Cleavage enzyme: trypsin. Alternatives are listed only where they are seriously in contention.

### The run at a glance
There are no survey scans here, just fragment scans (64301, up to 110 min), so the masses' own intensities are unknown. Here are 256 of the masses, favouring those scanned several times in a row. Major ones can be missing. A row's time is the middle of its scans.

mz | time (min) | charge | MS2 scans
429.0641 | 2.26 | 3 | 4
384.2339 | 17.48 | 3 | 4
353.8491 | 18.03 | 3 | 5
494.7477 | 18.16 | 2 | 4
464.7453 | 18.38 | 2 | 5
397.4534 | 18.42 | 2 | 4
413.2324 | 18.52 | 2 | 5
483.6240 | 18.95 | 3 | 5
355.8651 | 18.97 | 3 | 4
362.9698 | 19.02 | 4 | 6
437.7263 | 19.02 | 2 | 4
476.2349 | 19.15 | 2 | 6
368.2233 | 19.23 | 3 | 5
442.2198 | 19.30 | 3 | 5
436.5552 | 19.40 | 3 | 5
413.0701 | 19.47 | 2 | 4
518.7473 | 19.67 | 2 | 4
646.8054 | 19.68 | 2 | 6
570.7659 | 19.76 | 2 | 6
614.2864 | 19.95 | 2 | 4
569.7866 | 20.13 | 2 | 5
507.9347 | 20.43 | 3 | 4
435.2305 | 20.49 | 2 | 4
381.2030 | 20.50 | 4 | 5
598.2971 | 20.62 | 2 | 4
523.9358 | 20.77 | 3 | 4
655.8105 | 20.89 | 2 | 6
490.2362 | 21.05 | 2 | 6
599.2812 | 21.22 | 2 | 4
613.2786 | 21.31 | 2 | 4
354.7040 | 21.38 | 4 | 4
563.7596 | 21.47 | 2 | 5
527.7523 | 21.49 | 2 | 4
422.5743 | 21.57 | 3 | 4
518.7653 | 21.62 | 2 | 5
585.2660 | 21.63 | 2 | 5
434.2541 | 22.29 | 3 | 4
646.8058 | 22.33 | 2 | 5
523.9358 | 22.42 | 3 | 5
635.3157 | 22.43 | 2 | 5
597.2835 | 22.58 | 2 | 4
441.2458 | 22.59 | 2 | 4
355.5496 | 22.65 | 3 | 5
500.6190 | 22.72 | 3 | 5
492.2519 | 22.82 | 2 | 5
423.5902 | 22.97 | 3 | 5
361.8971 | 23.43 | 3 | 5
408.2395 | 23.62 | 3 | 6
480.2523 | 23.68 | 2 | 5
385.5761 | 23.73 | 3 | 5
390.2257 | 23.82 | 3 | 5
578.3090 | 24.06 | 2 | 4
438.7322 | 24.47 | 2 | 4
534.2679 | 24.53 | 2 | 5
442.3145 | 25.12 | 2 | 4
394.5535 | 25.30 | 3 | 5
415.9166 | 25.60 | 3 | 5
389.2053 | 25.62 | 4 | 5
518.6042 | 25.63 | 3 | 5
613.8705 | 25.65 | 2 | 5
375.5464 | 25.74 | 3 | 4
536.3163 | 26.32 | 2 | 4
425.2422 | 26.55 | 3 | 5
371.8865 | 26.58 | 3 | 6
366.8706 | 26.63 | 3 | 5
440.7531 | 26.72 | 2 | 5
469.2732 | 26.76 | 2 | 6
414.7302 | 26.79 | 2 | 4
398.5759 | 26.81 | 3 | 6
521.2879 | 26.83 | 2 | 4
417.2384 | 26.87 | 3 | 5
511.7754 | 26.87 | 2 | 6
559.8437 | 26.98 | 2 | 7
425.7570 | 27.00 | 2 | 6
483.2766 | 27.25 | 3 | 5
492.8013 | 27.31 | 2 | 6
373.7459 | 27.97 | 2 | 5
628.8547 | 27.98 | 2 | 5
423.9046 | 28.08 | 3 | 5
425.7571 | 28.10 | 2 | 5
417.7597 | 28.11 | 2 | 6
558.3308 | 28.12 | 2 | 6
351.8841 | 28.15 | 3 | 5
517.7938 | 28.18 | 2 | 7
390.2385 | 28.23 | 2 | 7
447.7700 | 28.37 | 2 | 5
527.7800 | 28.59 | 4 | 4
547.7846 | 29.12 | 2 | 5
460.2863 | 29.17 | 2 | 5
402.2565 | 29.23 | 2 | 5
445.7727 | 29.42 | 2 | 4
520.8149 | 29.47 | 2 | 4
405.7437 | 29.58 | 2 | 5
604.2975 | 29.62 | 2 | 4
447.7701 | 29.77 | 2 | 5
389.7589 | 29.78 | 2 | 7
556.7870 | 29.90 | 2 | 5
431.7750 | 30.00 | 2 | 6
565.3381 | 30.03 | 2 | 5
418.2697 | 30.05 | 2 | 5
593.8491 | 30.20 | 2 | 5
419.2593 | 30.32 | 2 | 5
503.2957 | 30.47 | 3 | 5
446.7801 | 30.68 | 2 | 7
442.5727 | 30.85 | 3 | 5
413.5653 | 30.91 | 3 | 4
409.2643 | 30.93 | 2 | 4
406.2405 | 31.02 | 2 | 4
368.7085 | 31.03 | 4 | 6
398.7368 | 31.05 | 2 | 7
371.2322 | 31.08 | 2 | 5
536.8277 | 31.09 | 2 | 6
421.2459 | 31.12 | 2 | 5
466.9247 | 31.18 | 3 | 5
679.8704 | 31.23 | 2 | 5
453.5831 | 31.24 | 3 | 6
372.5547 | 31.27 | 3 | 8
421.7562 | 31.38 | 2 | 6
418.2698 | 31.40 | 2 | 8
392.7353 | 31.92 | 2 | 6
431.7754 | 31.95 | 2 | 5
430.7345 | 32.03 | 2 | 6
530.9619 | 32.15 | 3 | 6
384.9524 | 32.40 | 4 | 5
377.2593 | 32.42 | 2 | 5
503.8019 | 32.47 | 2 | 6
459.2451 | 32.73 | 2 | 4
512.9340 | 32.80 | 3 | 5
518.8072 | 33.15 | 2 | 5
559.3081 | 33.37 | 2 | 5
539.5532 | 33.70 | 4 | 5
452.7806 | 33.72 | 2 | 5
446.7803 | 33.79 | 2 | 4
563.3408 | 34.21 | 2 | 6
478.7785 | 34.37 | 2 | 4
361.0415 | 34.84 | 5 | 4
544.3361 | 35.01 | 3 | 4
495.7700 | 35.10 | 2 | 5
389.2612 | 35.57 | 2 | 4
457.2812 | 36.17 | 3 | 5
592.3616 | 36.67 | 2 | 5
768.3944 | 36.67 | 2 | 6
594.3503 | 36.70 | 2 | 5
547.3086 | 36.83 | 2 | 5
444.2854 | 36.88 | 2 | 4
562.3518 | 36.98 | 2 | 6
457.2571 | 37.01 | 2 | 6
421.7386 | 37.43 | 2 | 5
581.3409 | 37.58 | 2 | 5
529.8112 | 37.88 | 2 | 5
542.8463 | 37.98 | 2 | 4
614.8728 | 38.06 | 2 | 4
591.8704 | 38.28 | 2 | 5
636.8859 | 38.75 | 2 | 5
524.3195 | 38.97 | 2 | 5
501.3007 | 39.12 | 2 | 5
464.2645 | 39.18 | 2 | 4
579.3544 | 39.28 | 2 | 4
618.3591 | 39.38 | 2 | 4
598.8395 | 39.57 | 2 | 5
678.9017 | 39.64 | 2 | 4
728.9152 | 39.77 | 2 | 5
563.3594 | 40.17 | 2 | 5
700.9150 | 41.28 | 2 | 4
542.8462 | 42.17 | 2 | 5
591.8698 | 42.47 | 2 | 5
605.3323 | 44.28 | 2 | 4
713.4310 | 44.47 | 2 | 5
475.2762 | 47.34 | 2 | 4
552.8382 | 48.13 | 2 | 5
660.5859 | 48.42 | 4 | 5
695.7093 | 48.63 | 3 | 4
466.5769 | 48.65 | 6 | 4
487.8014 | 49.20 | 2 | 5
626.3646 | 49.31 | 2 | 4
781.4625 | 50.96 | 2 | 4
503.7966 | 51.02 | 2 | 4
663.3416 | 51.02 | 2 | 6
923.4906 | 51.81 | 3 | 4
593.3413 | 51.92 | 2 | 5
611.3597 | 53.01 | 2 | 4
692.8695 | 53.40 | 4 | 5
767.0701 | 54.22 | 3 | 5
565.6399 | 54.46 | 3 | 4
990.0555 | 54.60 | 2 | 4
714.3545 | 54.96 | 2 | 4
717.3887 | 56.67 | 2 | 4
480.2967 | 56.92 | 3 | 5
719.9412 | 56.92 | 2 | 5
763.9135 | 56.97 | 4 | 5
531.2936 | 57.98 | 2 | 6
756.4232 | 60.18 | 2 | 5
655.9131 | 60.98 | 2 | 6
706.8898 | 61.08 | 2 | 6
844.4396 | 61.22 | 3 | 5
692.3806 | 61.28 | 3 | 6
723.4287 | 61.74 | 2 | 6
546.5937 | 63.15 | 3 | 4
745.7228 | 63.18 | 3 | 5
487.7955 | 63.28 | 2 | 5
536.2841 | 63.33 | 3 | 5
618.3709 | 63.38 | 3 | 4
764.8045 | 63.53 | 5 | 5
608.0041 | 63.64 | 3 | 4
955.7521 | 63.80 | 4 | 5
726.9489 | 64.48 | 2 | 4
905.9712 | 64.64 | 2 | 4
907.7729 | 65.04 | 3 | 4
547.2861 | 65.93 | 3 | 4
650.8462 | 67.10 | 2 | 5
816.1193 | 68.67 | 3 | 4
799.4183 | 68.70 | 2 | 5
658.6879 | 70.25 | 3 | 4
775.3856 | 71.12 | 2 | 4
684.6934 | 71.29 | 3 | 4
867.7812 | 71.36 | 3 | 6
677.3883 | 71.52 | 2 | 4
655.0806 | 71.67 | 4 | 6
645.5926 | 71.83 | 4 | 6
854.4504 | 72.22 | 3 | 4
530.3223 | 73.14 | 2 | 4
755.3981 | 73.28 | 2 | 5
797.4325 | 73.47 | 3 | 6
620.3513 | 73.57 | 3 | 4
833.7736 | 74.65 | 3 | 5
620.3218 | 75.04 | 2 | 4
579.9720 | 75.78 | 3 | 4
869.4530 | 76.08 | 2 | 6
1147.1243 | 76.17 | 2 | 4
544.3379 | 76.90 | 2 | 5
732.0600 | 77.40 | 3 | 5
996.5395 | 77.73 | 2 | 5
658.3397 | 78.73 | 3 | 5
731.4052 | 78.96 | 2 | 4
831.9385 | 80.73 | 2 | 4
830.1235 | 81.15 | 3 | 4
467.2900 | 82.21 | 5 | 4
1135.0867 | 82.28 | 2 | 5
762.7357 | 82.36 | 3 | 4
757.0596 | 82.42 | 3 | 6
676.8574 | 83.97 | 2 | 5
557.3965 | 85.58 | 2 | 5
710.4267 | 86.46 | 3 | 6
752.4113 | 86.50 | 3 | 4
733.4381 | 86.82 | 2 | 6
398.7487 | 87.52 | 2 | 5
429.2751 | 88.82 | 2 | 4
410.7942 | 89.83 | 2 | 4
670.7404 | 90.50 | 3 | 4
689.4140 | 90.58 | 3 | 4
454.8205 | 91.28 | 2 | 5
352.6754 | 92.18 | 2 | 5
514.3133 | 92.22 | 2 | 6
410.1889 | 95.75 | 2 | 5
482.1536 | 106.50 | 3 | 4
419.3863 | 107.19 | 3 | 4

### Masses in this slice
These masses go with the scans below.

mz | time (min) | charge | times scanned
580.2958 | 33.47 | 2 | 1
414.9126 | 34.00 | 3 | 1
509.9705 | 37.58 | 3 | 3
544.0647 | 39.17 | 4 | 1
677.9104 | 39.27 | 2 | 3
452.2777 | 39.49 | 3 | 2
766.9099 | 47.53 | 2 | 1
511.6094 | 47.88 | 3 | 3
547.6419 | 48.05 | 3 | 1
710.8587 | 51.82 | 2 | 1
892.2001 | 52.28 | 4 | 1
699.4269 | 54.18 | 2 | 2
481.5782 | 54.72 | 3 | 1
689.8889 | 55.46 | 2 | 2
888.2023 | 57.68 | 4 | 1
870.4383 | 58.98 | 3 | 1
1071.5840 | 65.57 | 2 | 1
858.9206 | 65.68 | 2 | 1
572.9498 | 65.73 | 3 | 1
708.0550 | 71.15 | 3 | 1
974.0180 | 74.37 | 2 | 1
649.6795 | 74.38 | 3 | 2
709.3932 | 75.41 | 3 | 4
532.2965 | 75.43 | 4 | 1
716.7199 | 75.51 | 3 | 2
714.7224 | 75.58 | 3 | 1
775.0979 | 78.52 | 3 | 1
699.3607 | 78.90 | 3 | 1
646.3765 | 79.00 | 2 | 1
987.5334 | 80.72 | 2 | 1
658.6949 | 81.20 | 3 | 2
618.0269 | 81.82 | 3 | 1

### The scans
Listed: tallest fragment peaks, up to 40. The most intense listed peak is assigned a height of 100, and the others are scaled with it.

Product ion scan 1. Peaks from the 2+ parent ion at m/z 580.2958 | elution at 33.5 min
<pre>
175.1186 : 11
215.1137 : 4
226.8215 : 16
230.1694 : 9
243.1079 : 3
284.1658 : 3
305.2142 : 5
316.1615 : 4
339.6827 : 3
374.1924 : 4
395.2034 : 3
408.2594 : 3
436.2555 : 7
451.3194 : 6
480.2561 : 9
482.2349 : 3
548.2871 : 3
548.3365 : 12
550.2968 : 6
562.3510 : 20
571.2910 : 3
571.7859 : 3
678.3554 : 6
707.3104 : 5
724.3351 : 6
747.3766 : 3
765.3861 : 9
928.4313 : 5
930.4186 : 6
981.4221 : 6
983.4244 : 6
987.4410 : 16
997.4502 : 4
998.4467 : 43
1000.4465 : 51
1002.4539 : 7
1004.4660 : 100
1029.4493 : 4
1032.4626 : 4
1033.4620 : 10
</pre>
Sequences that fit:
* [+304.2071]-MNQSYGR, probability 99%
Assignments: [(175.1186, "y1"), (765.3861, "b4"), (436.2555, "b1"), (678.3554, "b3"), (550.2968, "b2"), (724.3351, "y6"), (305.2142, "whole tag"), (707.3104, "y6-NH3"), (215.1137, "y2-NH3"), (395.2034, "y3"), (747.3766, "b4-H2O"), (571.7859, "parent-NH3 2+"), (408.2594, "a1"), (482.2349, "y4"), (571.2910, "parent-H2O 2+")]

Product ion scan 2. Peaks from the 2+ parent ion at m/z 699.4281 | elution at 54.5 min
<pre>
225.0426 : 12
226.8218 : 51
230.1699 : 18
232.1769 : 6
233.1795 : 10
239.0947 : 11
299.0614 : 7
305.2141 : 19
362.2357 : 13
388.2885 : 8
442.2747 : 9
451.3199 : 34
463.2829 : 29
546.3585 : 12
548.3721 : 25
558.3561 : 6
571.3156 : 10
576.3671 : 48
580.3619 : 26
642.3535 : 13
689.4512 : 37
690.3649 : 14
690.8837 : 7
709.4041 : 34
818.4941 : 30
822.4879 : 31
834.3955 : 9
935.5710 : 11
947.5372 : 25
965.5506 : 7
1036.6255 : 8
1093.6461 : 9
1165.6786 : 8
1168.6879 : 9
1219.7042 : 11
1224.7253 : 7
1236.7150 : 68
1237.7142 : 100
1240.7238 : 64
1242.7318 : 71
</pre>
Sequences that fit:
* [+304.2071]-GTIIEEK[+304.2071], probability 99%
Assignments: [(576.3671, "b3"), (689.4512, "b4"), (709.4041, "y3"), (451.3199, "y1"), (822.4879, "y4"), (818.4941, "b5"), (463.2829, "b2"), (580.3619, "y2"), (947.5372, "b6"), (548.3721, "a3"), (305.2141, "whole tag"), (362.2357, "b1"), (935.5710, "y5"), (1036.6255, "y6"), (558.3561, "b3-H2O")]

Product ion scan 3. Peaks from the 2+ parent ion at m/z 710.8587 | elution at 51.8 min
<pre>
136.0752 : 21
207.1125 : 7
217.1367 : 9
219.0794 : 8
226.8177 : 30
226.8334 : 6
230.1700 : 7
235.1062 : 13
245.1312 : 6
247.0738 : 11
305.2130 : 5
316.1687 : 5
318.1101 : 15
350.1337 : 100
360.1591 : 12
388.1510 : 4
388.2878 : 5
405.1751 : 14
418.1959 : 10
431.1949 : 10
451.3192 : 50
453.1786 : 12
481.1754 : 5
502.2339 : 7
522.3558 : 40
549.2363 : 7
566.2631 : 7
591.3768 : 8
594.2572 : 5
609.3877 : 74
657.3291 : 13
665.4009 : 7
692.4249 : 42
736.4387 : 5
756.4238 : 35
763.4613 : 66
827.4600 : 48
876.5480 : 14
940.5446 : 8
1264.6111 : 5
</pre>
Sequences that fit:
* YADMLAM[+15.9949]SAK[+304.2071], probability 99%
Assignments: [(350.1337, "b3"), (609.3877, "y3"), (763.4613, "y5-CH4SO"), (451.3192, "y1"), (827.4600, "y5"), (692.4249, "y4-CH4SO"), (522.3558, "y2"), (756.4238, "y4"), (136.0752, "imm Y"), (318.1101, "internal-ADM"), (876.5480, "y6-CH4SO"), (235.1062, "b2"), (360.1591, "internal-DML"), (453.1786, "a4"), (247.0738, "internal-DM"), (431.1949, "internal-ADML"), (217.1367, "internal-ML-CO"), (219.0794, "internal-AM[+15.9949]"), (591.3768, "y3-H2O"), (940.5446, "y6"), (566.2631, "a5"), (207.1125, "a2"), (245.1312, "internal-ML"), (481.1754, "b4"), (305.2130, "whole tag"), (316.1687, "internal-MLA"), (594.2572, "b5")]

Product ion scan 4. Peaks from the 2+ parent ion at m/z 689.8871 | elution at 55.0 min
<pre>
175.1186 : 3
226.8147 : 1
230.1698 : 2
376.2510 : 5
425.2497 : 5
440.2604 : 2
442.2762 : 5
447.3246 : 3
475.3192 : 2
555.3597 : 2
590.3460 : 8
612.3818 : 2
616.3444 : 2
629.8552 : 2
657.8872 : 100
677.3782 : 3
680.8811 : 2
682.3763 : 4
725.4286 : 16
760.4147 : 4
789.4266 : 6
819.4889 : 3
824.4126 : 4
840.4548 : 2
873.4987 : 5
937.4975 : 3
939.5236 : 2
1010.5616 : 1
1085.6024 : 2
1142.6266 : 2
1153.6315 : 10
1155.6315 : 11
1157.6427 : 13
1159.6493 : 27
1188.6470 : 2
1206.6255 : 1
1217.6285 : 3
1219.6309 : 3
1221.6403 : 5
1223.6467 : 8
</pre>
Sequences that fit:
* [+304.2071]-AVDSM[+15.9949]IPIGR, probability 99%
Assignments: [(657.8872, "parent-CH4SO 2+"), (725.4286, "y7-CH4SO"), (590.3460, "b3"), (789.4266, "y7"), (442.2762, "y4"), (873.4987, "b6-CH4SO"), (376.2510, "b1"), (425.2497, "y4-NH3"), (760.4147, "b5-CH4SO"), (824.4126, "b5"), (937.4975, "b6"), (447.3246, "a2"), (677.3782, "b4"), (175.1186, "y1"), (939.5236, "y9-CH4SO"), (680.8811, "parent-H2O 2+"), (475.3192, "b2"), (840.4548, "y8-CH4SO"), (555.3597, "y5")]

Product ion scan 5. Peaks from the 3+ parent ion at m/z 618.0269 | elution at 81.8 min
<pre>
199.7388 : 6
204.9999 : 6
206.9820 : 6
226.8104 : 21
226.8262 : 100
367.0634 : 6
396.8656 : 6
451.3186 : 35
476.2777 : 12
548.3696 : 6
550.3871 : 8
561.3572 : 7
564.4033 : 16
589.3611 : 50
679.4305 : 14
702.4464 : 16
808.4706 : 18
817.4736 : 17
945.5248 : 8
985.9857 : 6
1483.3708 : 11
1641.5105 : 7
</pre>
Sequences that fit:
* [+304.2071]-GNLIDQVEDLK[+304.2071], probability 99%
Assignments: [(589.3611, "b3"), (451.3186, "y1"), (808.4706, "y4"), (817.4736, "b5"), (564.4033, "y2"), (702.4464, "b4"), (679.4305, "y3"), (476.2777, "b2"), (945.5248, "b6")]

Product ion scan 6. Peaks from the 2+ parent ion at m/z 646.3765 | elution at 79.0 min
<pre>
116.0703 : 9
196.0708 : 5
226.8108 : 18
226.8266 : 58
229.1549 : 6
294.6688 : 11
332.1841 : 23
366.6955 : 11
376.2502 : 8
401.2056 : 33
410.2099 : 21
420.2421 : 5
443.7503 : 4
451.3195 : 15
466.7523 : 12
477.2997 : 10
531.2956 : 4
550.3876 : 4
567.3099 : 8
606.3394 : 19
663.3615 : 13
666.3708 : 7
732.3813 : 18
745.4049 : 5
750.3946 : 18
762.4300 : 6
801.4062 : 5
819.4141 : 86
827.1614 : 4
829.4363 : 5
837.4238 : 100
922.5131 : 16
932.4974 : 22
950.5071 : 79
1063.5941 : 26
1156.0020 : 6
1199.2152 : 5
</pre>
Sequences that fit:
* [+304.2071]-ATQ[+0.9840]GSSLLIP, probability 99%
Assignments: [(837.4238, "b6"), (819.4141, "b6-H2O"), (950.5071, "b7"), (1063.5941, "b8"), (932.4974, "b7-H2O"), (606.3394, "b3"), (750.3946, "b5"), (732.3813, "b5-H2O"), (922.5131, "a7"), (663.3615, "b4"), (477.2997, "b2"), (116.0703, "y1"), (376.2502, "b1"), (229.1549, "y2")]

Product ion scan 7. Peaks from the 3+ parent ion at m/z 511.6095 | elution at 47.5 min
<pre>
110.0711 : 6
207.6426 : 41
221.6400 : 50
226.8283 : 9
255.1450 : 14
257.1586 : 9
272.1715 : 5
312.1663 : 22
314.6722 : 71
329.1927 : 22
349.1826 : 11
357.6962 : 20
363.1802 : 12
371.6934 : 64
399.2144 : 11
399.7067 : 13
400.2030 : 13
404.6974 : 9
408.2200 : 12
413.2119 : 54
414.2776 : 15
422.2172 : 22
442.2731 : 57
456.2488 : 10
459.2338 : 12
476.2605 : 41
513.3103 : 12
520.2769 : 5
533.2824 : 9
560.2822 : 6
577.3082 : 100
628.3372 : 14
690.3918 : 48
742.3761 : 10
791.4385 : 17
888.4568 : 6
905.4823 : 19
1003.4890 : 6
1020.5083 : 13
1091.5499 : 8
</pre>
Sequences that fit:
* [+304.2071]-HADNTLTFGPR, probability 99%
Assignments: [(577.3082, "y5"), (314.6722, "b3 2+"), (371.6934, "b4 2+"), (442.2731, "b1"), (413.2119, "b5-H2O 2+"), (221.6400, "b1 2+"), (690.3918, "y6"), (476.2605, "y4"), (312.1663, "y3-NH3"), (422.2172, "b5 2+"), (329.1927, "y3"), (905.4823, "y8"), (791.4385, "y7"), (414.2776, "a1"), (628.3372, "b3"), (255.1450, "y2-NH3"), (1020.5083, "y9"), (513.3103, "b2"), (363.1802, "b4-NH3 2+"), (459.2338, "y4-NH3"), (742.3761, "b4"), (257.1586, "b2 2+"), (1091.5499, "y10"), (560.2822, "y5-NH3"), (110.0711, "imm H"), (1003.4890, "y9-NH3"), (888.4568, "y8-NH3"), (520.2769, "b7-H2O 2+"), (272.1715, "y2")]

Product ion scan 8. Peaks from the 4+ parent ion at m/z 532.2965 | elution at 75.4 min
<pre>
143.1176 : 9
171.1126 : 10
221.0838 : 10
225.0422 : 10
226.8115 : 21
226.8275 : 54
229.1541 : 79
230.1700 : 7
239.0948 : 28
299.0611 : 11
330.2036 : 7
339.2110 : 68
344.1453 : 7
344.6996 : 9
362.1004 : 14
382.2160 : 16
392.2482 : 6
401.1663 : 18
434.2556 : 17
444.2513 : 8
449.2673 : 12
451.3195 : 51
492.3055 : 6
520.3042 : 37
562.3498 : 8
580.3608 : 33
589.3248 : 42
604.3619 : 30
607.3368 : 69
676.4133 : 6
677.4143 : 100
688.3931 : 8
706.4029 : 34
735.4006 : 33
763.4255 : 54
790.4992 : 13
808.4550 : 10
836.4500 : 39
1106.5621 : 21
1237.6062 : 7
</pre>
Sequences that fit:
* [+304.2071]-SGASVGIDDMVIPEK[+304.2071], probability 99%
Assignments: [(677.4143, "y3"), (607.3368, "b4"), (339.2110, "y3 2+"), (763.4255, "b6"), (451.3195, "y1"), (589.3248, "b4-H2O"), (520.3042, "b3"), (706.4029, "b5"), (580.3608, "y2"), (1106.5621, "b9"), (401.1663, "internal-GIDD"), (362.1004, "internal-DDM"), (790.4992, "y4"), (449.2673, "b2"), (171.1126, "internal-GI"), (143.1176, "internal-GI-CO"), (562.3498, "y2-H2O"), (688.3931, "b5-H2O"), (330.2036, "y3-H2O 2+"), (344.1453, "internal-IDD"), (1237.6062, "b10"), (492.3055, "a3"), (392.2482, "b1")]

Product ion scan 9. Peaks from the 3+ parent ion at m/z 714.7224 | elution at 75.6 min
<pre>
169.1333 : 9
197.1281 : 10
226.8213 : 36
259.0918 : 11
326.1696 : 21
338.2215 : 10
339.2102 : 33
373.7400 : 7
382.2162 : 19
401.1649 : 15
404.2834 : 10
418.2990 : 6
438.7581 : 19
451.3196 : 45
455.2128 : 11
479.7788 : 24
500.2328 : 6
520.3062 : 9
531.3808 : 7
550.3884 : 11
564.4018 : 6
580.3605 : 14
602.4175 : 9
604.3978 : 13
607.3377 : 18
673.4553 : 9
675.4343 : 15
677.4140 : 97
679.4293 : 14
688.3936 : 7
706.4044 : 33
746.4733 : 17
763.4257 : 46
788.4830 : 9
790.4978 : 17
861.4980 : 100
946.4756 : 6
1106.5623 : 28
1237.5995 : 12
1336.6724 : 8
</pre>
Compared with scan 8, the neutral mass is about 15.99 Da heavier. The peaks in common include scan 8's b5, b6, b9, y1, y2, y3, y3 2+ and y4.
Sequences that fit:
* [+304.2071]-SGASVGIDDM[+15.9949]VIPEK[+304.2071], probability 99%
Assignments: [(677.4140, "y3"), (763.4257, "b6"), (451.3196, "y1"), (339.2102, "y3 2+"), (706.4044, "b5"), (1106.5623, "b9"), (607.3377, "b4"), (790.4978, "y4"), (401.1649, "internal-GIDD"), (580.3605, "y2"), (520.3062, "b3"), (688.3936, "b5-H2O")]

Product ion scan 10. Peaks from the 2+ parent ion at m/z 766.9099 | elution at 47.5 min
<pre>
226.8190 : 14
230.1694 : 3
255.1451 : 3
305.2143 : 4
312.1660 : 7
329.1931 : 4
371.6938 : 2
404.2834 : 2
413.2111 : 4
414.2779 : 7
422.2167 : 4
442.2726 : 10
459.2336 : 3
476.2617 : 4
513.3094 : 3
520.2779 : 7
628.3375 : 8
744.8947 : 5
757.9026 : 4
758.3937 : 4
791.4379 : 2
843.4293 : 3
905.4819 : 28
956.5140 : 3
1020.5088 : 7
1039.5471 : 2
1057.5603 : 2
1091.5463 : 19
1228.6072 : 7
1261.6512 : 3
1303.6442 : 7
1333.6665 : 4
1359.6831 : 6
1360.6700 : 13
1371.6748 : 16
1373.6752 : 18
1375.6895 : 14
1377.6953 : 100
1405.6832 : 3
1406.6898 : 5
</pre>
The same neutral mass as scan 7, in a different charge state and at about the same time. The peaks in common include scan 7's b3, b5 2+, y3, y4, y7, y8, y9 and y10.
Sequences that fit:
* [+304.2071]-HADNTLTFGPR, probability 99%
Assignments: [(905.4819, "y8"), (1091.5463, "y10"), (442.2726, "b1"), (628.3375, "b3"), (312.1660, "y3-NH3"), (1020.5088, "y9"), (520.2779, "b7-H2O 2+"), (414.2779, "a1"), (305.2143, "whole tag"), (413.2111, "b5-H2O 2+"), (757.9026, "parent-H2O 2+"), (758.3937, "parent-NH3 2+"), (476.2617, "y4"), (422.2167, "b5 2+"), (329.1931, "y3"), (459.2336, "y4-NH3"), (255.1451, "y2-NH3"), (956.5140, "b6"), (513.3094, "b2"), (843.4293, "b5"), (1261.6512, "b9"), (1039.5471, "b7-H2O"), (791.4379, "y7"), (1057.5603, "b7")]

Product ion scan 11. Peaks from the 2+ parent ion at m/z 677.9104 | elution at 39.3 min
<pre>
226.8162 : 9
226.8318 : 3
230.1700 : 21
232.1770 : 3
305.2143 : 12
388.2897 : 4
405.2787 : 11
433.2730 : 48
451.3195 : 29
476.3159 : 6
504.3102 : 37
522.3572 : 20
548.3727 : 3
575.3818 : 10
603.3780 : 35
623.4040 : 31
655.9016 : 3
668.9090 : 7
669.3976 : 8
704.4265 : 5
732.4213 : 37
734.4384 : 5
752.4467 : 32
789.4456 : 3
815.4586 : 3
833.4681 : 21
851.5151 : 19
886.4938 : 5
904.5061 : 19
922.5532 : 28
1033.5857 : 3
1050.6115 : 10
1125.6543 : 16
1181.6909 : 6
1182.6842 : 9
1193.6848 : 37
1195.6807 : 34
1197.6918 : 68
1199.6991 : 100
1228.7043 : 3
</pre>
Sequences that fit:
* [+304.2071]-QAVETAK[+304.2071], probability 99%
Assignments: [(433.2730, "b1"), (732.4213, "b4"), (504.3102, "b2"), (603.3780, "b3"), (752.4467, "y4"), (623.4040, "y3"), (451.3195, "y1"), (922.5532, "y6"), (833.4681, "b5"), (522.3572, "y2"), (851.5151, "y5"), (904.5061, "b6"), (305.2143, "whole tag"), (405.2787, "a1"), (575.3818, "a3"), (669.3976, "parent-NH3 2+"), (668.9090, "parent-H2O 2+"), (476.3159, "a2"), (886.4938, "b6-H2O"), (734.4384, "y4-H2O"), (704.4265, "a4"), (815.4586, "b5-H2O")]

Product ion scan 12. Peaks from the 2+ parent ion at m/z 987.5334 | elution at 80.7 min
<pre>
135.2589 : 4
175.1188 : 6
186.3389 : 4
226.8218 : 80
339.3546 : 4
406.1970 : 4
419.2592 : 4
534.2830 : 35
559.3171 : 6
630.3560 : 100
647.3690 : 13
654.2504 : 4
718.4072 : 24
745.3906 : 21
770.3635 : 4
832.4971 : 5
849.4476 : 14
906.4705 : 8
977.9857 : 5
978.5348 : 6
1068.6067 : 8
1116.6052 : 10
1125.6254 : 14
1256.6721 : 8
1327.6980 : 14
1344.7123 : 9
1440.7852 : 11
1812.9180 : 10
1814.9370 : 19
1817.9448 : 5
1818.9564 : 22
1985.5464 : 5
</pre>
Sequences that fit:
* [+304.2071]-NDIAMGPLIN[+0.9840]AAALER, probability 99%
Assignments: [(630.3560, "y6"), (534.2830, "b2"), (718.4072, "b4"), (745.3906, "y7"), (849.4476, "b5"), (1125.6254, "y11"), (1327.6980, "y13"), (647.3690, "b3"), (1440.7852, "y14"), (1116.6052, "b8"), (1344.7123, "b10"), (906.4705, "b6"), (1068.6067, "y10"), (1256.6721, "y12"), (175.1188, "y1"), (978.5348, "parent-H2O 2+"), (559.3171, "y5"), (419.2592, "b1")]

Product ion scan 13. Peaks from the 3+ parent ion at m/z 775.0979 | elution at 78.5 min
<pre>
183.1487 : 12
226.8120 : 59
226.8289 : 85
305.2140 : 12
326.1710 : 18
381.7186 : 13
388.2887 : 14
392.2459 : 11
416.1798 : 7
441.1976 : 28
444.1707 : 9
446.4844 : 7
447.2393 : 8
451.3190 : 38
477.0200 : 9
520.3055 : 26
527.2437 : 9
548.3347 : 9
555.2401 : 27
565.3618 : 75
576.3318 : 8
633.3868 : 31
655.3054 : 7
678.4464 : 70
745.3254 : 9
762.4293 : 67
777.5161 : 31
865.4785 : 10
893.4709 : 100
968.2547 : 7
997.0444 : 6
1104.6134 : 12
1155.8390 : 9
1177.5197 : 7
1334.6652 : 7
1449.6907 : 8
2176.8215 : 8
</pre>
Sequences that fit:
* [+304.2071]-SQIEMPIDDNVVLNK[+304.2071], probability 99%
Assignments: [(893.4709, "b5"), (565.3618, "y2"), (678.4464, "y3"), (762.4293, "b4"), (451.3190, "y1"), (633.3868, "b3"), (777.5161, "y4"), (441.1976, "internal-PIDD"), (555.2401, "internal-PIDDN"), (520.3055, "b2"), (326.1710, "internal-PID"), (305.2140, "whole tag"), (392.2459, "b1"), (865.4785, "a5"), (444.1707, "internal-DDNV"), (548.3347, "y2-NH3")]

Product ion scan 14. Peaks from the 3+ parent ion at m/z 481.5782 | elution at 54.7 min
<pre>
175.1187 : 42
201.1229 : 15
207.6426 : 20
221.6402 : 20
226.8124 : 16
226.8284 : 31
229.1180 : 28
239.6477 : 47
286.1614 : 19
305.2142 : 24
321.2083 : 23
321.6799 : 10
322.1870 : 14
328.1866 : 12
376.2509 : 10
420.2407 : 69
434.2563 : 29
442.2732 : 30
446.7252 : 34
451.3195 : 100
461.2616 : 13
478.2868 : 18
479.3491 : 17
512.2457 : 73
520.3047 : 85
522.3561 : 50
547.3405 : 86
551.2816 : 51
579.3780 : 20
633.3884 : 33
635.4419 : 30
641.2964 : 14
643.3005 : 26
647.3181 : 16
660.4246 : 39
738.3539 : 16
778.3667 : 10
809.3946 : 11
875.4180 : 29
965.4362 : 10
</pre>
Sequences that fit:
* [+304.2071]-DMPMADFRR, probability 98%
Assignments: [(512.2457, "y8 2+"), (420.2407, "b1"), (551.2816, "b2"), (239.6477, "y3 2+"), (175.1187, "y1"), (446.7252, "y7 2+"), (875.4180, "y7-NH3"), (305.2142, "whole tag"), (478.2868, "y3"), (461.2616, "y3-NH3"), (965.4362, "b6"), (778.3667, "y6-NH3")]

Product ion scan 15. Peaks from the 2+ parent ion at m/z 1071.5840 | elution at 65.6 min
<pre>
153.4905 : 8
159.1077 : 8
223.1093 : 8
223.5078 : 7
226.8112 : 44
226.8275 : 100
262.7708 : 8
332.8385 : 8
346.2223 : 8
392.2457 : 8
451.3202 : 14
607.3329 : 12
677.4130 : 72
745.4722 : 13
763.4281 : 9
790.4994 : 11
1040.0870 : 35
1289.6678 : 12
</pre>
Same neutral mass as scan 9, in a different charge state, but 10 min earlier. Shared peaks include scan 9's b4, b6, y1, y3 and y4.
Sequences that fit:
* [+304.2071]-SGASVGIDDM[+15.9949]VIPEK[+304.2071], probability 90%
Assignments: [(677.4130, "y3"), (451.3202, "y1"), (607.3329, "b4"), (790.4994, "y4"), (763.4281, "b6"), (392.2457, "b1")]

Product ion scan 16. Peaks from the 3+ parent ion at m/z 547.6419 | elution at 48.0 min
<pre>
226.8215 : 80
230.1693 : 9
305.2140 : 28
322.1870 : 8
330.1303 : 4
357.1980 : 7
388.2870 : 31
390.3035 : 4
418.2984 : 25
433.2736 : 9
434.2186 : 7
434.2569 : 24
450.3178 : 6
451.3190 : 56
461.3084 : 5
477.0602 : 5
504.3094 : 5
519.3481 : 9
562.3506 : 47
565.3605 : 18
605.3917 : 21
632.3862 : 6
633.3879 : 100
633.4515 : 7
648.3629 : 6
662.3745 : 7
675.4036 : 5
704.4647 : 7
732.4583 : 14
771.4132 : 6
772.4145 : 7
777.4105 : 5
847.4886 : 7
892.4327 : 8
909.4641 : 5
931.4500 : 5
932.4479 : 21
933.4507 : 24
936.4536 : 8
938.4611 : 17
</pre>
Sequences that fit:
* [+304.2071]-ISGAVDDNNK[+304.2071], probability 99%
Assignments: [(633.3879, "b4"), (451.3190, "y1"), (562.3506, "b3"), (305.2140, "whole tag"), (418.2984, "b1"), (605.3917, "a4"), (565.3605, "y2"), (732.4583, "b5"), (892.4327, "y5-NH3"), (704.4647, "a5"), (662.3745, "y3-NH3"), (847.4886, "b6"), (777.4105, "y4-NH3"), (909.4641, "y5"), (330.1303, "internal-VDD"), (390.3035, "a1")]

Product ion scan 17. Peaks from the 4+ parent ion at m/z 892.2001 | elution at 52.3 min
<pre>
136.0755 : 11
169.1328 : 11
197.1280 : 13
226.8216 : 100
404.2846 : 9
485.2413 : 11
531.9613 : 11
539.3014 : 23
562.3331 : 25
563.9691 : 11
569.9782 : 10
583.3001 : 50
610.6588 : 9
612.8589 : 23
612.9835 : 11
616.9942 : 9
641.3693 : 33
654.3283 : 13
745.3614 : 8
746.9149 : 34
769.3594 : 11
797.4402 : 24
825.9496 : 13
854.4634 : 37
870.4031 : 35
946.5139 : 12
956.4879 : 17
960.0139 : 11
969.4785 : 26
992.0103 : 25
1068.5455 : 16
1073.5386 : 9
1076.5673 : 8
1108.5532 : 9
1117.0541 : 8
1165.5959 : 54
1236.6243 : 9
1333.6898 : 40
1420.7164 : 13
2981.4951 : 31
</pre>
Sequences that fit:
* [+304.2071]-VGDK[+304.2071]DTGPNTGGM[+15.9949]GAYSPAPVVTDDVHQR, probability 99%
Assignments: [(1165.5959, "y10"), (583.3001, "y10 2+"), (1333.6898, "y12"), (854.4634, "b12 2+"), (870.4031, "y7"), (746.9149, "b9 2+"), (641.3693, "b7 2+"), (969.4785, "y8"), (562.3331, "b5 2+"), (992.0103, "b15 2+"), (797.4402, "b10 2+"), (539.3014, "y4"), (612.8589, "b6 2+"), (956.4879, "b14 2+"), (1068.5455, "y9"), (825.9496, "b11 2+"), (197.1280, "internal-PV"), (654.3283, "y5"), (1420.7164, "y13"), (485.2413, "y8 2+"), (136.0755, "imm Y"), (169.1328, "internal-PV-CO"), (769.3594, "y6"), (1108.5532, "b17-NH3 2+"), (1236.6243, "y11"), (1073.5386, "b16 2+"), (404.2846, "b1"), (1117.0541, "b17 2+")]

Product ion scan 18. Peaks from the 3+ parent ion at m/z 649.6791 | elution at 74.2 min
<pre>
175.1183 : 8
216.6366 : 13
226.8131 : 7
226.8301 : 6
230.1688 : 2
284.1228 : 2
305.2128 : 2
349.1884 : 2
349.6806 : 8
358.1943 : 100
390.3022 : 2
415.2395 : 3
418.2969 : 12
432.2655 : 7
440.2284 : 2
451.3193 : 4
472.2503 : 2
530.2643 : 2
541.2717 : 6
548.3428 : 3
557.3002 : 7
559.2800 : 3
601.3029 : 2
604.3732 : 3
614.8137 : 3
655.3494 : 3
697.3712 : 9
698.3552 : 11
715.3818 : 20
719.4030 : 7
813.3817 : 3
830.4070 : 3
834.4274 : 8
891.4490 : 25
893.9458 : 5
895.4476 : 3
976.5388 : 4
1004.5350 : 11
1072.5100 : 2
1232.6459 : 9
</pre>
Sequences that fit:
* [+304.2071]-LWDDGIIDPADTRR, probability 50%
* [+304.2071]-IWDDGIIDPADTRR, probability 50%
The sequence fits with Ile and with Leu.
Assignments (best match): [(358.1943, "y6 2+"), (891.4490, "b5"), (715.3818, "y6"), (216.6366, "y3 2+"), (418.2969, "b1"), (698.3552, "y6-NH3"), (1004.5350, "b6"), (1232.6459, "b8"), (697.3712, "y6-H2O"), (349.6806, "y6-NH3 2+"), (175.1183, "y1"), (834.4274, "b4"), (557.3002, "y10 2+"), (719.4030, "b3"), (432.2655, "y3"), (541.2717, "internal-PADTR"), (976.5388, "a6"), (813.3817, "y7-NH3"), (830.4070, "y7"), (604.3732, "b2"), (614.8137, "y11 2+"), (415.2395, "y3-NH3"), (305.2128, "whole tag"), (390.3022, "a1"), (530.2643, "y4-NH3"), (349.1884, "y6-H2O 2+"), (284.1228, "internal-DPA"), (601.3029, "y5-NH3"), (472.2503, "y8 2+")]

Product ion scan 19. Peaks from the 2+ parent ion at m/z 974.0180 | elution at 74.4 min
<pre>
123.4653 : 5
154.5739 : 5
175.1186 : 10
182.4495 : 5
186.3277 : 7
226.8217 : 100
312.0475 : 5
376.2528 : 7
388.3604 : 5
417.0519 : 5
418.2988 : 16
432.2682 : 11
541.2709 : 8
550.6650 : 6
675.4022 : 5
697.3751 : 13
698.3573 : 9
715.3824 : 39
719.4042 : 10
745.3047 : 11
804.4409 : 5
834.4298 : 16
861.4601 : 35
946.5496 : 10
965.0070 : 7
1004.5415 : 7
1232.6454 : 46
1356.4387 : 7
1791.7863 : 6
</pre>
Sequences that fit:
* [+304.2071]-LWDDGIIDPADTRR, probability 50%
* [+304.2071]-IWDDGIIDPADTRR, probability 50%
The sequence fits with Ile and with Leu.
Assignments (best match): [(1232.6454, "b8"), (715.3824, "y6"), (834.4298, "b4"), (418.2988, "b1"), (697.3751, "y6-H2O"), (432.2682, "y3"), (175.1186, "y1"), (719.4042, "b3"), (698.3573, "y6-NH3"), (541.2709, "internal-PADTR"), (1004.5415, "b6"), (965.0070, "parent-H2O 2+")]

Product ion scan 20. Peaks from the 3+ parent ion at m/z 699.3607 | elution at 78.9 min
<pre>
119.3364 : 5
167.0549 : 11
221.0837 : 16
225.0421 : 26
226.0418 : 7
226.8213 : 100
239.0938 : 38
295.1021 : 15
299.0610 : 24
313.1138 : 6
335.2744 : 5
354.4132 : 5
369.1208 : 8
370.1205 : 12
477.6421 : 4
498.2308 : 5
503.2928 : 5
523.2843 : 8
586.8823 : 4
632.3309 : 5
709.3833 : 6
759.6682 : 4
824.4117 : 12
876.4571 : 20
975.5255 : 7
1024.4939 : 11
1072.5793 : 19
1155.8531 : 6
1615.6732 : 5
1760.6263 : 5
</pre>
Sequences that fit:
* [+304.2071]-MSVSDAEPVMLEQISR, probability 99%
Assignments: [(876.4571, "y7"), (1072.5793, "y9"), (824.4117, "b5"), (1024.4939, "b7"), (523.2843, "b2"), (975.5255, "y8"), (709.3833, "b4"), (632.3309, "y5"), (503.2928, "y4")]

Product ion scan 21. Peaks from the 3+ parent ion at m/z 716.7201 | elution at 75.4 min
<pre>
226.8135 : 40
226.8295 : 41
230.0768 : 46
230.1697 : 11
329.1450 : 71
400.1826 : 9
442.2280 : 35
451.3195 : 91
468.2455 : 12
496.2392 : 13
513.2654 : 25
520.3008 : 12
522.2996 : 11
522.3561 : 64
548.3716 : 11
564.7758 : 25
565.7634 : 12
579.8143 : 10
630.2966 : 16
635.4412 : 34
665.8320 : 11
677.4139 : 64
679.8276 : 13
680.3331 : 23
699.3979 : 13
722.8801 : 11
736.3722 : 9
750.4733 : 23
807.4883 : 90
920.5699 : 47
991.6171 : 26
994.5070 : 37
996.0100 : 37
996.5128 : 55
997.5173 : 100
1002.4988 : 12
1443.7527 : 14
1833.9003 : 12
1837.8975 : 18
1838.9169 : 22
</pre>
Sequences that fit:
* [+304.2071]-SGASVGIDDMVIPEK[+304.2071], carrying a sodium ion in place of a proton (+21.982 Da) at an undetermined site, probability 40%
Assignments: [(451.3195, "y1"), (677.4139, "y3"), (520.3008, "b3")]

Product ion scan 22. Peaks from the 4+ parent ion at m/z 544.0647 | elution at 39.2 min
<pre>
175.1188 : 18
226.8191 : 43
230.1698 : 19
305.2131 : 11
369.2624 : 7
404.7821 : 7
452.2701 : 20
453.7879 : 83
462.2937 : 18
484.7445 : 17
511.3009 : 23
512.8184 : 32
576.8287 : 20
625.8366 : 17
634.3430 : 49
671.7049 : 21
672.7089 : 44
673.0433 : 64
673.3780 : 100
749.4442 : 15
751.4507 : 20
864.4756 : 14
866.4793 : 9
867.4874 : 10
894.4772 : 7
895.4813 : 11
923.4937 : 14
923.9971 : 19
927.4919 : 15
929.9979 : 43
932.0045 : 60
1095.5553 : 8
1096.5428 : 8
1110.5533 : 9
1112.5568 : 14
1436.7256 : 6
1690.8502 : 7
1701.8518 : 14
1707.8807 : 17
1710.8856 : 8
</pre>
Sequences that fit:
* [+304.2071]-K[+304.2071]ADNDDLGK[+304.2071]ER, probability 99%
Assignments: [(453.7879, "y5 2+"), (634.3430, "b6 2+"), (511.3009, "y6 2+"), (576.8287, "b5 2+"), (462.2937, "b3 2+"), (175.1188, "y1"), (625.8366, "y8 2+"), (305.2131, "whole tag"), (369.2624, "b1 2+"), (404.7821, "b2 2+"), (1436.7256, "y10")]

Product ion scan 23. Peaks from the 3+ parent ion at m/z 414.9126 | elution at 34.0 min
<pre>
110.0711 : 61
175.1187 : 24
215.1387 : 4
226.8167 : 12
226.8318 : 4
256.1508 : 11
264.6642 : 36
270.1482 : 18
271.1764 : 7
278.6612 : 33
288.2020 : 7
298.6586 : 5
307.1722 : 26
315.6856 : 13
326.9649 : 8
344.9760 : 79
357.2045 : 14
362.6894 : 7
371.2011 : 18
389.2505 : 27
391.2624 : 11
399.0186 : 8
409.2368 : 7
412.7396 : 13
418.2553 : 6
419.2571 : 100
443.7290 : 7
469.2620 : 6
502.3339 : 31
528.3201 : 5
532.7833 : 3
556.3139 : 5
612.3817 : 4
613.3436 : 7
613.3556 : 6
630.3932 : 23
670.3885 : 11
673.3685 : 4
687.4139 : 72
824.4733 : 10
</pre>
Sequences that fit:
* [+304.2071]-NHGQITIR, probability 99%
Assignments: [(419.2571, "b1"), (687.4139, "y6"), (110.0711, "imm H"), (278.6612, "b2 2+"), (502.3339, "y4"), (389.2505, "y3"), (307.1722, "b3 2+"), (175.1187, "y1"), (630.3932, "y5"), (371.2011, "b4 2+"), (270.1482, "b2-NH3 2+"), (412.7396, "y7 2+"), (391.2624, "a1"), (670.3885, "y6-NH3"), (824.4733, "y7"), (362.6894, "b4-NH3 2+"), (409.2368, "parent-NH3 3+"), (288.2020, "y2"), (271.1764, "y2-NH3"), (469.2620, "b6-H2O 2+"), (556.3139, "b2"), (528.3201, "a2"), (298.6586, "b3-NH3 2+"), (215.1387, "internal-IT"), (612.3817, "y5-H2O")]

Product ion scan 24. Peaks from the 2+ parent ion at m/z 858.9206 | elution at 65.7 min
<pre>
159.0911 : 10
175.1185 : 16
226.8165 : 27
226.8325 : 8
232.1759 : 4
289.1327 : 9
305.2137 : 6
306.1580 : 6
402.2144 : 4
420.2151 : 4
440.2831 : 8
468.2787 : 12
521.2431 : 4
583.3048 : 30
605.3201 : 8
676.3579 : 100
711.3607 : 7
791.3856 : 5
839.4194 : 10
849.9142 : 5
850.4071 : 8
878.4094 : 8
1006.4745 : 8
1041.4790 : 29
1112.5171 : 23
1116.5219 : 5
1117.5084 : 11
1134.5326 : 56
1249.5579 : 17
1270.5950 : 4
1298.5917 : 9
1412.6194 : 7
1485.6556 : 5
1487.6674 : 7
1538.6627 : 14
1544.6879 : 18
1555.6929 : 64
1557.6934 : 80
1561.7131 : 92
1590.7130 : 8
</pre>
Sequences that fit:
* [+304.2071]-YDQQSDAWIMR, probability 99%
Assignments: [(676.3579, "y5"), (1134.5326, "y9"), (583.3048, "b2"), (1041.4790, "b6"), (1112.5171, "b7"), (1249.5579, "y10"), (175.1185, "y1"), (468.2787, "b1"), (1117.5084, "y9-NH3"), (839.4194, "b4"), (159.0911, "imm W"), (289.1327, "y2-NH3"), (1298.5917, "b8"), (850.4071, "parent-NH3 2+"), (1006.4745, "y8"), (878.4094, "y7"), (605.3201, "y4"), (440.2831, "a1"), (711.3607, "b3"), (305.2137, "whole tag"), (306.1580, "y2"), (1116.5219, "y9-H2O"), (849.9142, "parent-H2O 2+"), (791.3856, "y6"), (402.2144, "y3-NH3"), (1270.5950, "a8")]

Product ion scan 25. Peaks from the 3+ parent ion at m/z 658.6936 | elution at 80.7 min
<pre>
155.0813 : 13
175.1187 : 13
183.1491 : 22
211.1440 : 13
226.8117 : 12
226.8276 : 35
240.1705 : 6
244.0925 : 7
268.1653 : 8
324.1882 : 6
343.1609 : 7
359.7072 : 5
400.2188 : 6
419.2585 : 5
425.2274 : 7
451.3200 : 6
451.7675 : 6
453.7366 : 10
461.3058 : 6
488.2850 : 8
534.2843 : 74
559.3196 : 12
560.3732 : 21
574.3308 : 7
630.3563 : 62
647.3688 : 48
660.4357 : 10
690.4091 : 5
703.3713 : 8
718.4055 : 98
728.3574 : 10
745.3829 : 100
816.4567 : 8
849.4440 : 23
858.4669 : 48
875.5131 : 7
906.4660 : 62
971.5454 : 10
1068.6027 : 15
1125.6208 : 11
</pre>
The same neutral mass as scan 12, at another charge and at about the same time. Recurring here: that scan's b5, b6, y1, y5, y6, y7, y10 and y11.
Sequences that fit:
* [+304.2071]-NDIAMGPLIN[+0.9840]AAALER, probability 99%
Assignments: [(745.3829, "y7"), (718.4055, "b4"), (534.2843, "b2"), (630.3563, "y6"), (906.4660, "b6"), (858.4669, "y8"), (647.3688, "b3"), (849.4440, "b5"), (183.1491, "internal-PL-CO"), (1068.6027, "y10"), (211.1440, "internal-PL"), (175.1187, "y1"), (155.0813, "internal-GP"), (559.3196, "y5"), (1125.6208, "y11"), (971.5454, "y9"), (728.3574, "y7-NH3"), (268.1653, "internal-GPL"), (488.2850, "y4"), (400.2188, "y3-NH3"), (419.2585, "b1"), (690.4091, "a4")]

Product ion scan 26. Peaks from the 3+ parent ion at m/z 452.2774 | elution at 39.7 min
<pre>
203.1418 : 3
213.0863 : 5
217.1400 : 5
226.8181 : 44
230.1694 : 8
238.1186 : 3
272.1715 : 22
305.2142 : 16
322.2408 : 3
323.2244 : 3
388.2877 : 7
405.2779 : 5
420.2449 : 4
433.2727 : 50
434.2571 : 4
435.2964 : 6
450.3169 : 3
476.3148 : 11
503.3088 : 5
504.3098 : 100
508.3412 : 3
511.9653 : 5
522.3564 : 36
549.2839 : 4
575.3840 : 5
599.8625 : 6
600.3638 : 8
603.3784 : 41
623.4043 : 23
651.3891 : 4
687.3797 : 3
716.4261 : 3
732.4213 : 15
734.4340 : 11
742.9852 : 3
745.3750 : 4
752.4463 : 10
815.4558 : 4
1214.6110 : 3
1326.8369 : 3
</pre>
Same neutral mass as scan 11, in a different charge state and at about the same time. Shared peaks include that scan's b1, b2, b3, b4, y2, y3 and y4.
Sequences that fit:
* [+304.2071]-QAVETAK[+304.2071], probability 98%
Assignments: [(504.3098, "b2"), (433.2727, "b1"), (603.3784, "b3"), (522.3564, "y2"), (623.4043, "y3"), (305.2142, "whole tag"), (732.4213, "b4"), (476.3148, "a2"), (734.4340, "y4-H2O"), (752.4463, "y4"), (405.2779, "a1"), (575.3840, "a3"), (815.4558, "b5-H2O")]

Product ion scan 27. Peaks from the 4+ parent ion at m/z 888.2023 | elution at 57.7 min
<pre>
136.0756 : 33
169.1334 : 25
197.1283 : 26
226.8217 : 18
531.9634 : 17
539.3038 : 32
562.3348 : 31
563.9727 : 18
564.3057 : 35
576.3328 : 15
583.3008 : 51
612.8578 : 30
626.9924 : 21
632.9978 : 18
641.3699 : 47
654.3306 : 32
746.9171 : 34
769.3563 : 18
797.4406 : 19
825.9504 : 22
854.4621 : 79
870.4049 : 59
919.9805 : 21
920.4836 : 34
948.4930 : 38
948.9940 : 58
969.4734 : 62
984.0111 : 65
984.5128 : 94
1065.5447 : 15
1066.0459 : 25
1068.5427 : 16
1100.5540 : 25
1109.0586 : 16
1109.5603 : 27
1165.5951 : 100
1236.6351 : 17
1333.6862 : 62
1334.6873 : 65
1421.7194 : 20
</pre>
Compared with scan 17, this peptide measures about 15.99 Da lighter. Shared peaks include scan 17's y6, y7, y8, y9, y10, y10 2+, y11 and y12. Shifted by that mass, divided by the ion's charge: scan 17's b14 2+ to 948.4930, b15 2+ to 984.0111, b16 2+ to 1065.5447, b17 2+ to 1109.0586.
Sequences that fit:
* [+304.2071]-VGDK[+304.2071]DTGPNTGGMGAYSPAPVVTDDVHQR, probability 99%
Assignments: [(1165.5951, "y10"), (984.5128, "b15 2+ isotope"), (854.4621, "b12 2+"), (984.0111, "b15 2+"), (1334.6873, "y12 isotope"), (969.4734, "y8"), (1333.6862, "y12"), (870.4049, "y7"), (948.9940, "b14 2+ isotope"), (583.3008, "y10 2+"), (641.3699, "b7 2+"), (948.4930, "b14 2+"), (746.9171, "b9 2+"), (920.4836, "b13 2+ isotope"), (136.0756, "imm Y"), (539.3038, "y4"), (654.3306, "y5"), (562.3348, "b5 2+"), (612.8578, "b6 2+"), (1109.5603, "b17 2+ isotope"), (197.1283, "internal-PV"), (1066.0459, "b16 2+ isotope"), (1100.5540, "b17-NH3 2+"), (169.1334, "internal-PV-CO"), (825.9504, "b11 2+"), (919.9805, "b13 2+"), (797.4406, "b10 2+"), (769.3563, "y6"), (1236.6351, "y11"), (1068.5427, "y9"), (1109.0586, "b17 2+"), (576.3328, "b3"), (1065.5447, "b16 2+")]

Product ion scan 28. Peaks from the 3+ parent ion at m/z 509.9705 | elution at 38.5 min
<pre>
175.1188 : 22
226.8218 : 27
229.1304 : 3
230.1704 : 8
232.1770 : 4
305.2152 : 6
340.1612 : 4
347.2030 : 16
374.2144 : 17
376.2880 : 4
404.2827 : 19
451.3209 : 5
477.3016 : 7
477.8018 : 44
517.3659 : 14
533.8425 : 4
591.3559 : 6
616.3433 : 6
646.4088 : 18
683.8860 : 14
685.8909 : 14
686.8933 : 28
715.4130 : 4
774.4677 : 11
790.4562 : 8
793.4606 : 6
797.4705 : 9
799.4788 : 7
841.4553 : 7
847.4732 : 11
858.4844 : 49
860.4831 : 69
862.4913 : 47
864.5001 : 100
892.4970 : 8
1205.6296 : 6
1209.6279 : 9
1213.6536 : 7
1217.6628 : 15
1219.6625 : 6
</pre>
Sequences that fit:
* [+304.2071]-ESIK[+304.2071]DTAR, probability 40%
Assignments: [(175.1188, "y1"), (347.2030, "y3"), (305.2152, "whole tag"), (591.3559, "b5 2+"), (533.8425, "b4 2+"), (229.1304, "y2-NH3")]

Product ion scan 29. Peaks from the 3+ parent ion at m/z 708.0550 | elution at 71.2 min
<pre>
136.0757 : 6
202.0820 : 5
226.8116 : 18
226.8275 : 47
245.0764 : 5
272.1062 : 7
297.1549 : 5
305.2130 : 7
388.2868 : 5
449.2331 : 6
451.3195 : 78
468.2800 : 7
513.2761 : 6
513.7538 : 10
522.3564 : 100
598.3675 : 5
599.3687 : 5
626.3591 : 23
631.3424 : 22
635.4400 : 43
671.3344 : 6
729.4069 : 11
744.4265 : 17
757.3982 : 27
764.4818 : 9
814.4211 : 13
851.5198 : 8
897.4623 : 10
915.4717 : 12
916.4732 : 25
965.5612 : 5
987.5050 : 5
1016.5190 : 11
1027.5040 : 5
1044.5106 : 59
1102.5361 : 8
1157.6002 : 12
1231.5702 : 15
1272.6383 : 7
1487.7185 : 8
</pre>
Sequences that fit:
* RGELGIMGTELNSELAK[+304.2071], probability 99%
Assignments: [(522.3564, "y2"), (451.3195, "y1"), (1044.5106, "b10"), (635.4400, "y3"), (757.3982, "b7"), (626.3591, "b6"), (814.4211, "b8"), (1157.6002, "b11"), (915.4717, "b9"), (1016.5190, "a10"), (729.4069, "a7"), (513.7538, "b10-H2O 2+"), (897.4623, "b9-H2O"), (764.4818, "y4"), (851.5198, "y5"), (1487.7185, "b14"), (305.2130, "whole tag"), (671.3344, "b13-NH3 2+"), (513.2761, "b5"), (449.2331, "b9-H2O 2+"), (598.3675, "a6"), (202.0820, "internal-NS"), (965.5612, "y6")]

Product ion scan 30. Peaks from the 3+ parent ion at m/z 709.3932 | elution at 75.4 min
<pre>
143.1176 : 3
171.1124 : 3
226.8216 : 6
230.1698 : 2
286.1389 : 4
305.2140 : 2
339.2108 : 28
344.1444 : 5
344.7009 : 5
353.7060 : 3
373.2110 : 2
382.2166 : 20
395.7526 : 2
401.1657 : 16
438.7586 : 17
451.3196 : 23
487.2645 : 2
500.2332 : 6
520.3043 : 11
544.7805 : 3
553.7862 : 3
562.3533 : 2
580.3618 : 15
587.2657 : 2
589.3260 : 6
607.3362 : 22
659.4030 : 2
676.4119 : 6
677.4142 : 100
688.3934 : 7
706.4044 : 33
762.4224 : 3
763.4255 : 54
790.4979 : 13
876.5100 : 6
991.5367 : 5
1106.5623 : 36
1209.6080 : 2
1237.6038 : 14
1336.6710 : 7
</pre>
The same neutral mass as scan 8, in a different charge state and at about the same time. The peaks in common include that scan's b6, b9, b10, y1, y2, y3, y3 2+ and y4.
Sequences that fit:
* [+304.2071]-SGASVGIDDMVIPEK[+304.2071], probability 99%
Assignments: [(677.4142, "y3"), (763.4255, "b6"), (1106.5623, "b9"), (706.4044, "b5"), (339.2108, "y3 2+"), (451.3196, "y1"), (607.3362, "b4"), (401.1657, "internal-GIDD"), (580.3618, "y2"), (1237.6038, "b10"), (790.4979, "y4"), (520.3043, "b3"), (688.3934, "b5-H2O"), (1336.6710, "b11"), (876.5100, "b7"), (589.3260, "b4-H2O"), (344.1444, "internal-IDD"), (991.5367, "b8"), (286.1389, "internal-GID"), (171.1124, "internal-GI"), (143.1176, "internal-GI-CO"), (395.7526, "y4 2+"), (305.2140, "whole tag"), (1209.6080, "a10"), (562.3533, "y2-H2O"), (659.4030, "y3-H2O")]

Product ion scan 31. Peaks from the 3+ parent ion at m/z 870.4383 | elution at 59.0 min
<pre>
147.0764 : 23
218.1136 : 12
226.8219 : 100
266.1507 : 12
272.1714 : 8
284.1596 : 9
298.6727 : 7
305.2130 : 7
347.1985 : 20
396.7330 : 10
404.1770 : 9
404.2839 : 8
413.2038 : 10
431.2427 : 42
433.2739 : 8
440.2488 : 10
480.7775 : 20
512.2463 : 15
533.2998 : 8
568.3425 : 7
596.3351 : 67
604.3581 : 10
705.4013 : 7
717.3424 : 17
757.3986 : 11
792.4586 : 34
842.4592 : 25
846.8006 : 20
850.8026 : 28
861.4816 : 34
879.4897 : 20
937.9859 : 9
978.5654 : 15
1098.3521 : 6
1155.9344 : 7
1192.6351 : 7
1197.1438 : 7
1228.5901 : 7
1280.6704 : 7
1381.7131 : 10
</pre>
Sequences that fit:
* [+304.2071]-AGYPVSVSSGATPAASNAPSVESAQ, probability 90%
Assignments: [(596.3351, "b3"), (792.4586, "b5"), (861.4816, "b6-H2O"), (147.0764, "y1"), (879.4897, "b6"), (717.3424, "y7"), (512.2463, "internal-PAASNA"), (978.5654, "b7"), (218.1136, "y2"), (266.1507, "internal-PVS-H2O"), (413.2038, "internal-PSVE"), (284.1596, "internal-PVS"), (433.2739, "b2"), (305.2130, "whole tag"), (1228.5901, "y13"), (568.3425, "a3"), (1280.6704, "b11")]

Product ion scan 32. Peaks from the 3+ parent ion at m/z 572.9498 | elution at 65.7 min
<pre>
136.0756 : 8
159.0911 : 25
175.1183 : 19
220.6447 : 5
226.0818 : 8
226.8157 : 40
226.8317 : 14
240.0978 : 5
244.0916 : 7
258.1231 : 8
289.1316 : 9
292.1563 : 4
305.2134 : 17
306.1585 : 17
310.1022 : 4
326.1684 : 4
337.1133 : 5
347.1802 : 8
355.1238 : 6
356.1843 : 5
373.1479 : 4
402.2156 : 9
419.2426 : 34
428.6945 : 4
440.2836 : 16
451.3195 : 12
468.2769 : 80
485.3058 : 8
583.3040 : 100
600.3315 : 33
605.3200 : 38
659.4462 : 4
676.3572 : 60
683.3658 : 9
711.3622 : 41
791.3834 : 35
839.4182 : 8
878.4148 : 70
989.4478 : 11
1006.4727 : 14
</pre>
Same neutral mass as scan 24, in a different charge state and at about the same time. Recurring here: that scan's b4, y1, y2, y4, y5, y6, y7 and y8.
Sequences that fit:
* [+304.2071]-YDQQSDAWIMR, probability 99%
Assignments: [(583.3040, "b2"), (468.2769, "b1"), (878.4148, "y7"), (676.3572, "y5"), (711.3622, "b3"), (605.3200, "y4"), (791.3834, "y6"), (419.2426, "y3"), (159.0911, "imm W"), (175.1183, "y1"), (306.1585, "y2"), (305.2134, "whole tag"), (440.2836, "a1"), (1006.4727, "y8"), (989.4478, "y8-NH3"), (683.3658, "a3"), (289.1316, "y2-NH3"), (402.2156, "y3-NH3"), (258.1231, "internal-AW"), (136.0756, "imm Y"), (839.4182, "b4"), (244.0916, "internal-DQ"), (373.1479, "internal-DAW")]

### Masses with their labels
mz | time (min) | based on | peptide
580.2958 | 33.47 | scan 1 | [+304.2071]-MNQSYGR
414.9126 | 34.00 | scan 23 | [+304.2071]-NHGQITIR
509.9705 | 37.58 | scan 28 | [+304.2071]-ESIK[+304.2071]DTAR (only a guess)
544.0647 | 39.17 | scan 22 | [+304.2071]-K[+304.2071]ADNDDLGK[+304.2071]ER
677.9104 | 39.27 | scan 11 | [+304.2071]-QAVETAK[+304.2071]
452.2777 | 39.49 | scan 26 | [+304.2071]-QAVETAK[+304.2071]
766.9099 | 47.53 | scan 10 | [+304.2071]-HADNTLTFGPR
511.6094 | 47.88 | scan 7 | [+304.2071]-HADNTLTFGPR
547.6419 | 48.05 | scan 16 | [+304.2071]-ISGAVDDNNK[+304.2071]
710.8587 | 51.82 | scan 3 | YADMLAM[+15.9949]SAK[+304.2071]
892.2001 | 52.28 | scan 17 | [+304.2071]-VGDK[+304.2071]DTGPNTGGM[+15.9949]GAYSPAPVVTDDVHQR
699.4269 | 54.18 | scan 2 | [+304.2071]-GTIIEEK[+304.2071]
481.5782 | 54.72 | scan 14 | [+304.2071]-DMPMADFRR
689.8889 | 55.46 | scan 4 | [+304.2071]-AVDSM[+15.9949]IPIGR
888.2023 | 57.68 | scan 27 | [+304.2071]-VGDK[+304.2071]DTGPNTGGMGAYSPAPVVTDDVHQR
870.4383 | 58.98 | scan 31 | [+304.2071]-AGYPVSVSSGATPAASNAPSVESAQ
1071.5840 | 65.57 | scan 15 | [+304.2071]-SGASVGIDDM[+15.9949]VIPEK[+304.2071]
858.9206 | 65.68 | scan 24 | [+304.2071]-YDQQSDAWIMR
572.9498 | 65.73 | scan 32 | [+304.2071]-YDQQSDAWIMR
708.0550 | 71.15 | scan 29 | RGELGIMGTELNSELAK[+304.2071]
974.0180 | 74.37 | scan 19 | [+304.2071]-LWDDGIIDPADTRR (I or L uncertain)
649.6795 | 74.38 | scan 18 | [+304.2071]-LWDDGIIDPADTRR (I or L uncertain)
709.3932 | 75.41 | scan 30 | [+304.2071]-SGASVGIDDMVIPEK[+304.2071]
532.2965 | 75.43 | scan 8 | [+304.2071]-SGASVGIDDMVIPEK[+304.2071]
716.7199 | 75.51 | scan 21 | [+304.2071]-SGASVGIDDMVIPEK[+304.2071] and a sodium ion in place of a proton (+21.982 Da), position not fixed by the fragments (only a guess)
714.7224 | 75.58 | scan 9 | [+304.2071]-SGASVGIDDM[+15.9949]VIPEK[+304.2071]
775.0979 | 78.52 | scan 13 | [+304.2071]-SQIEMPIDDNVVLNK[+304.2071]
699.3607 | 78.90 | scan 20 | [+304.2071]-MSVSDAEPVMLEQISR
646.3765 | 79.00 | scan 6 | [+304.2071]-ATQ[+0.9840]GSSLLIP
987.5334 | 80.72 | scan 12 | [+304.2071]-NDIAMGPLIN[+0.9840]AAALER
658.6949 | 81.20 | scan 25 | [+304.2071]-NDIAMGPLIN[+0.9840]AAALER
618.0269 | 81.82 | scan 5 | [+304.2071]-GNLIDQVEDLK[+304.2071]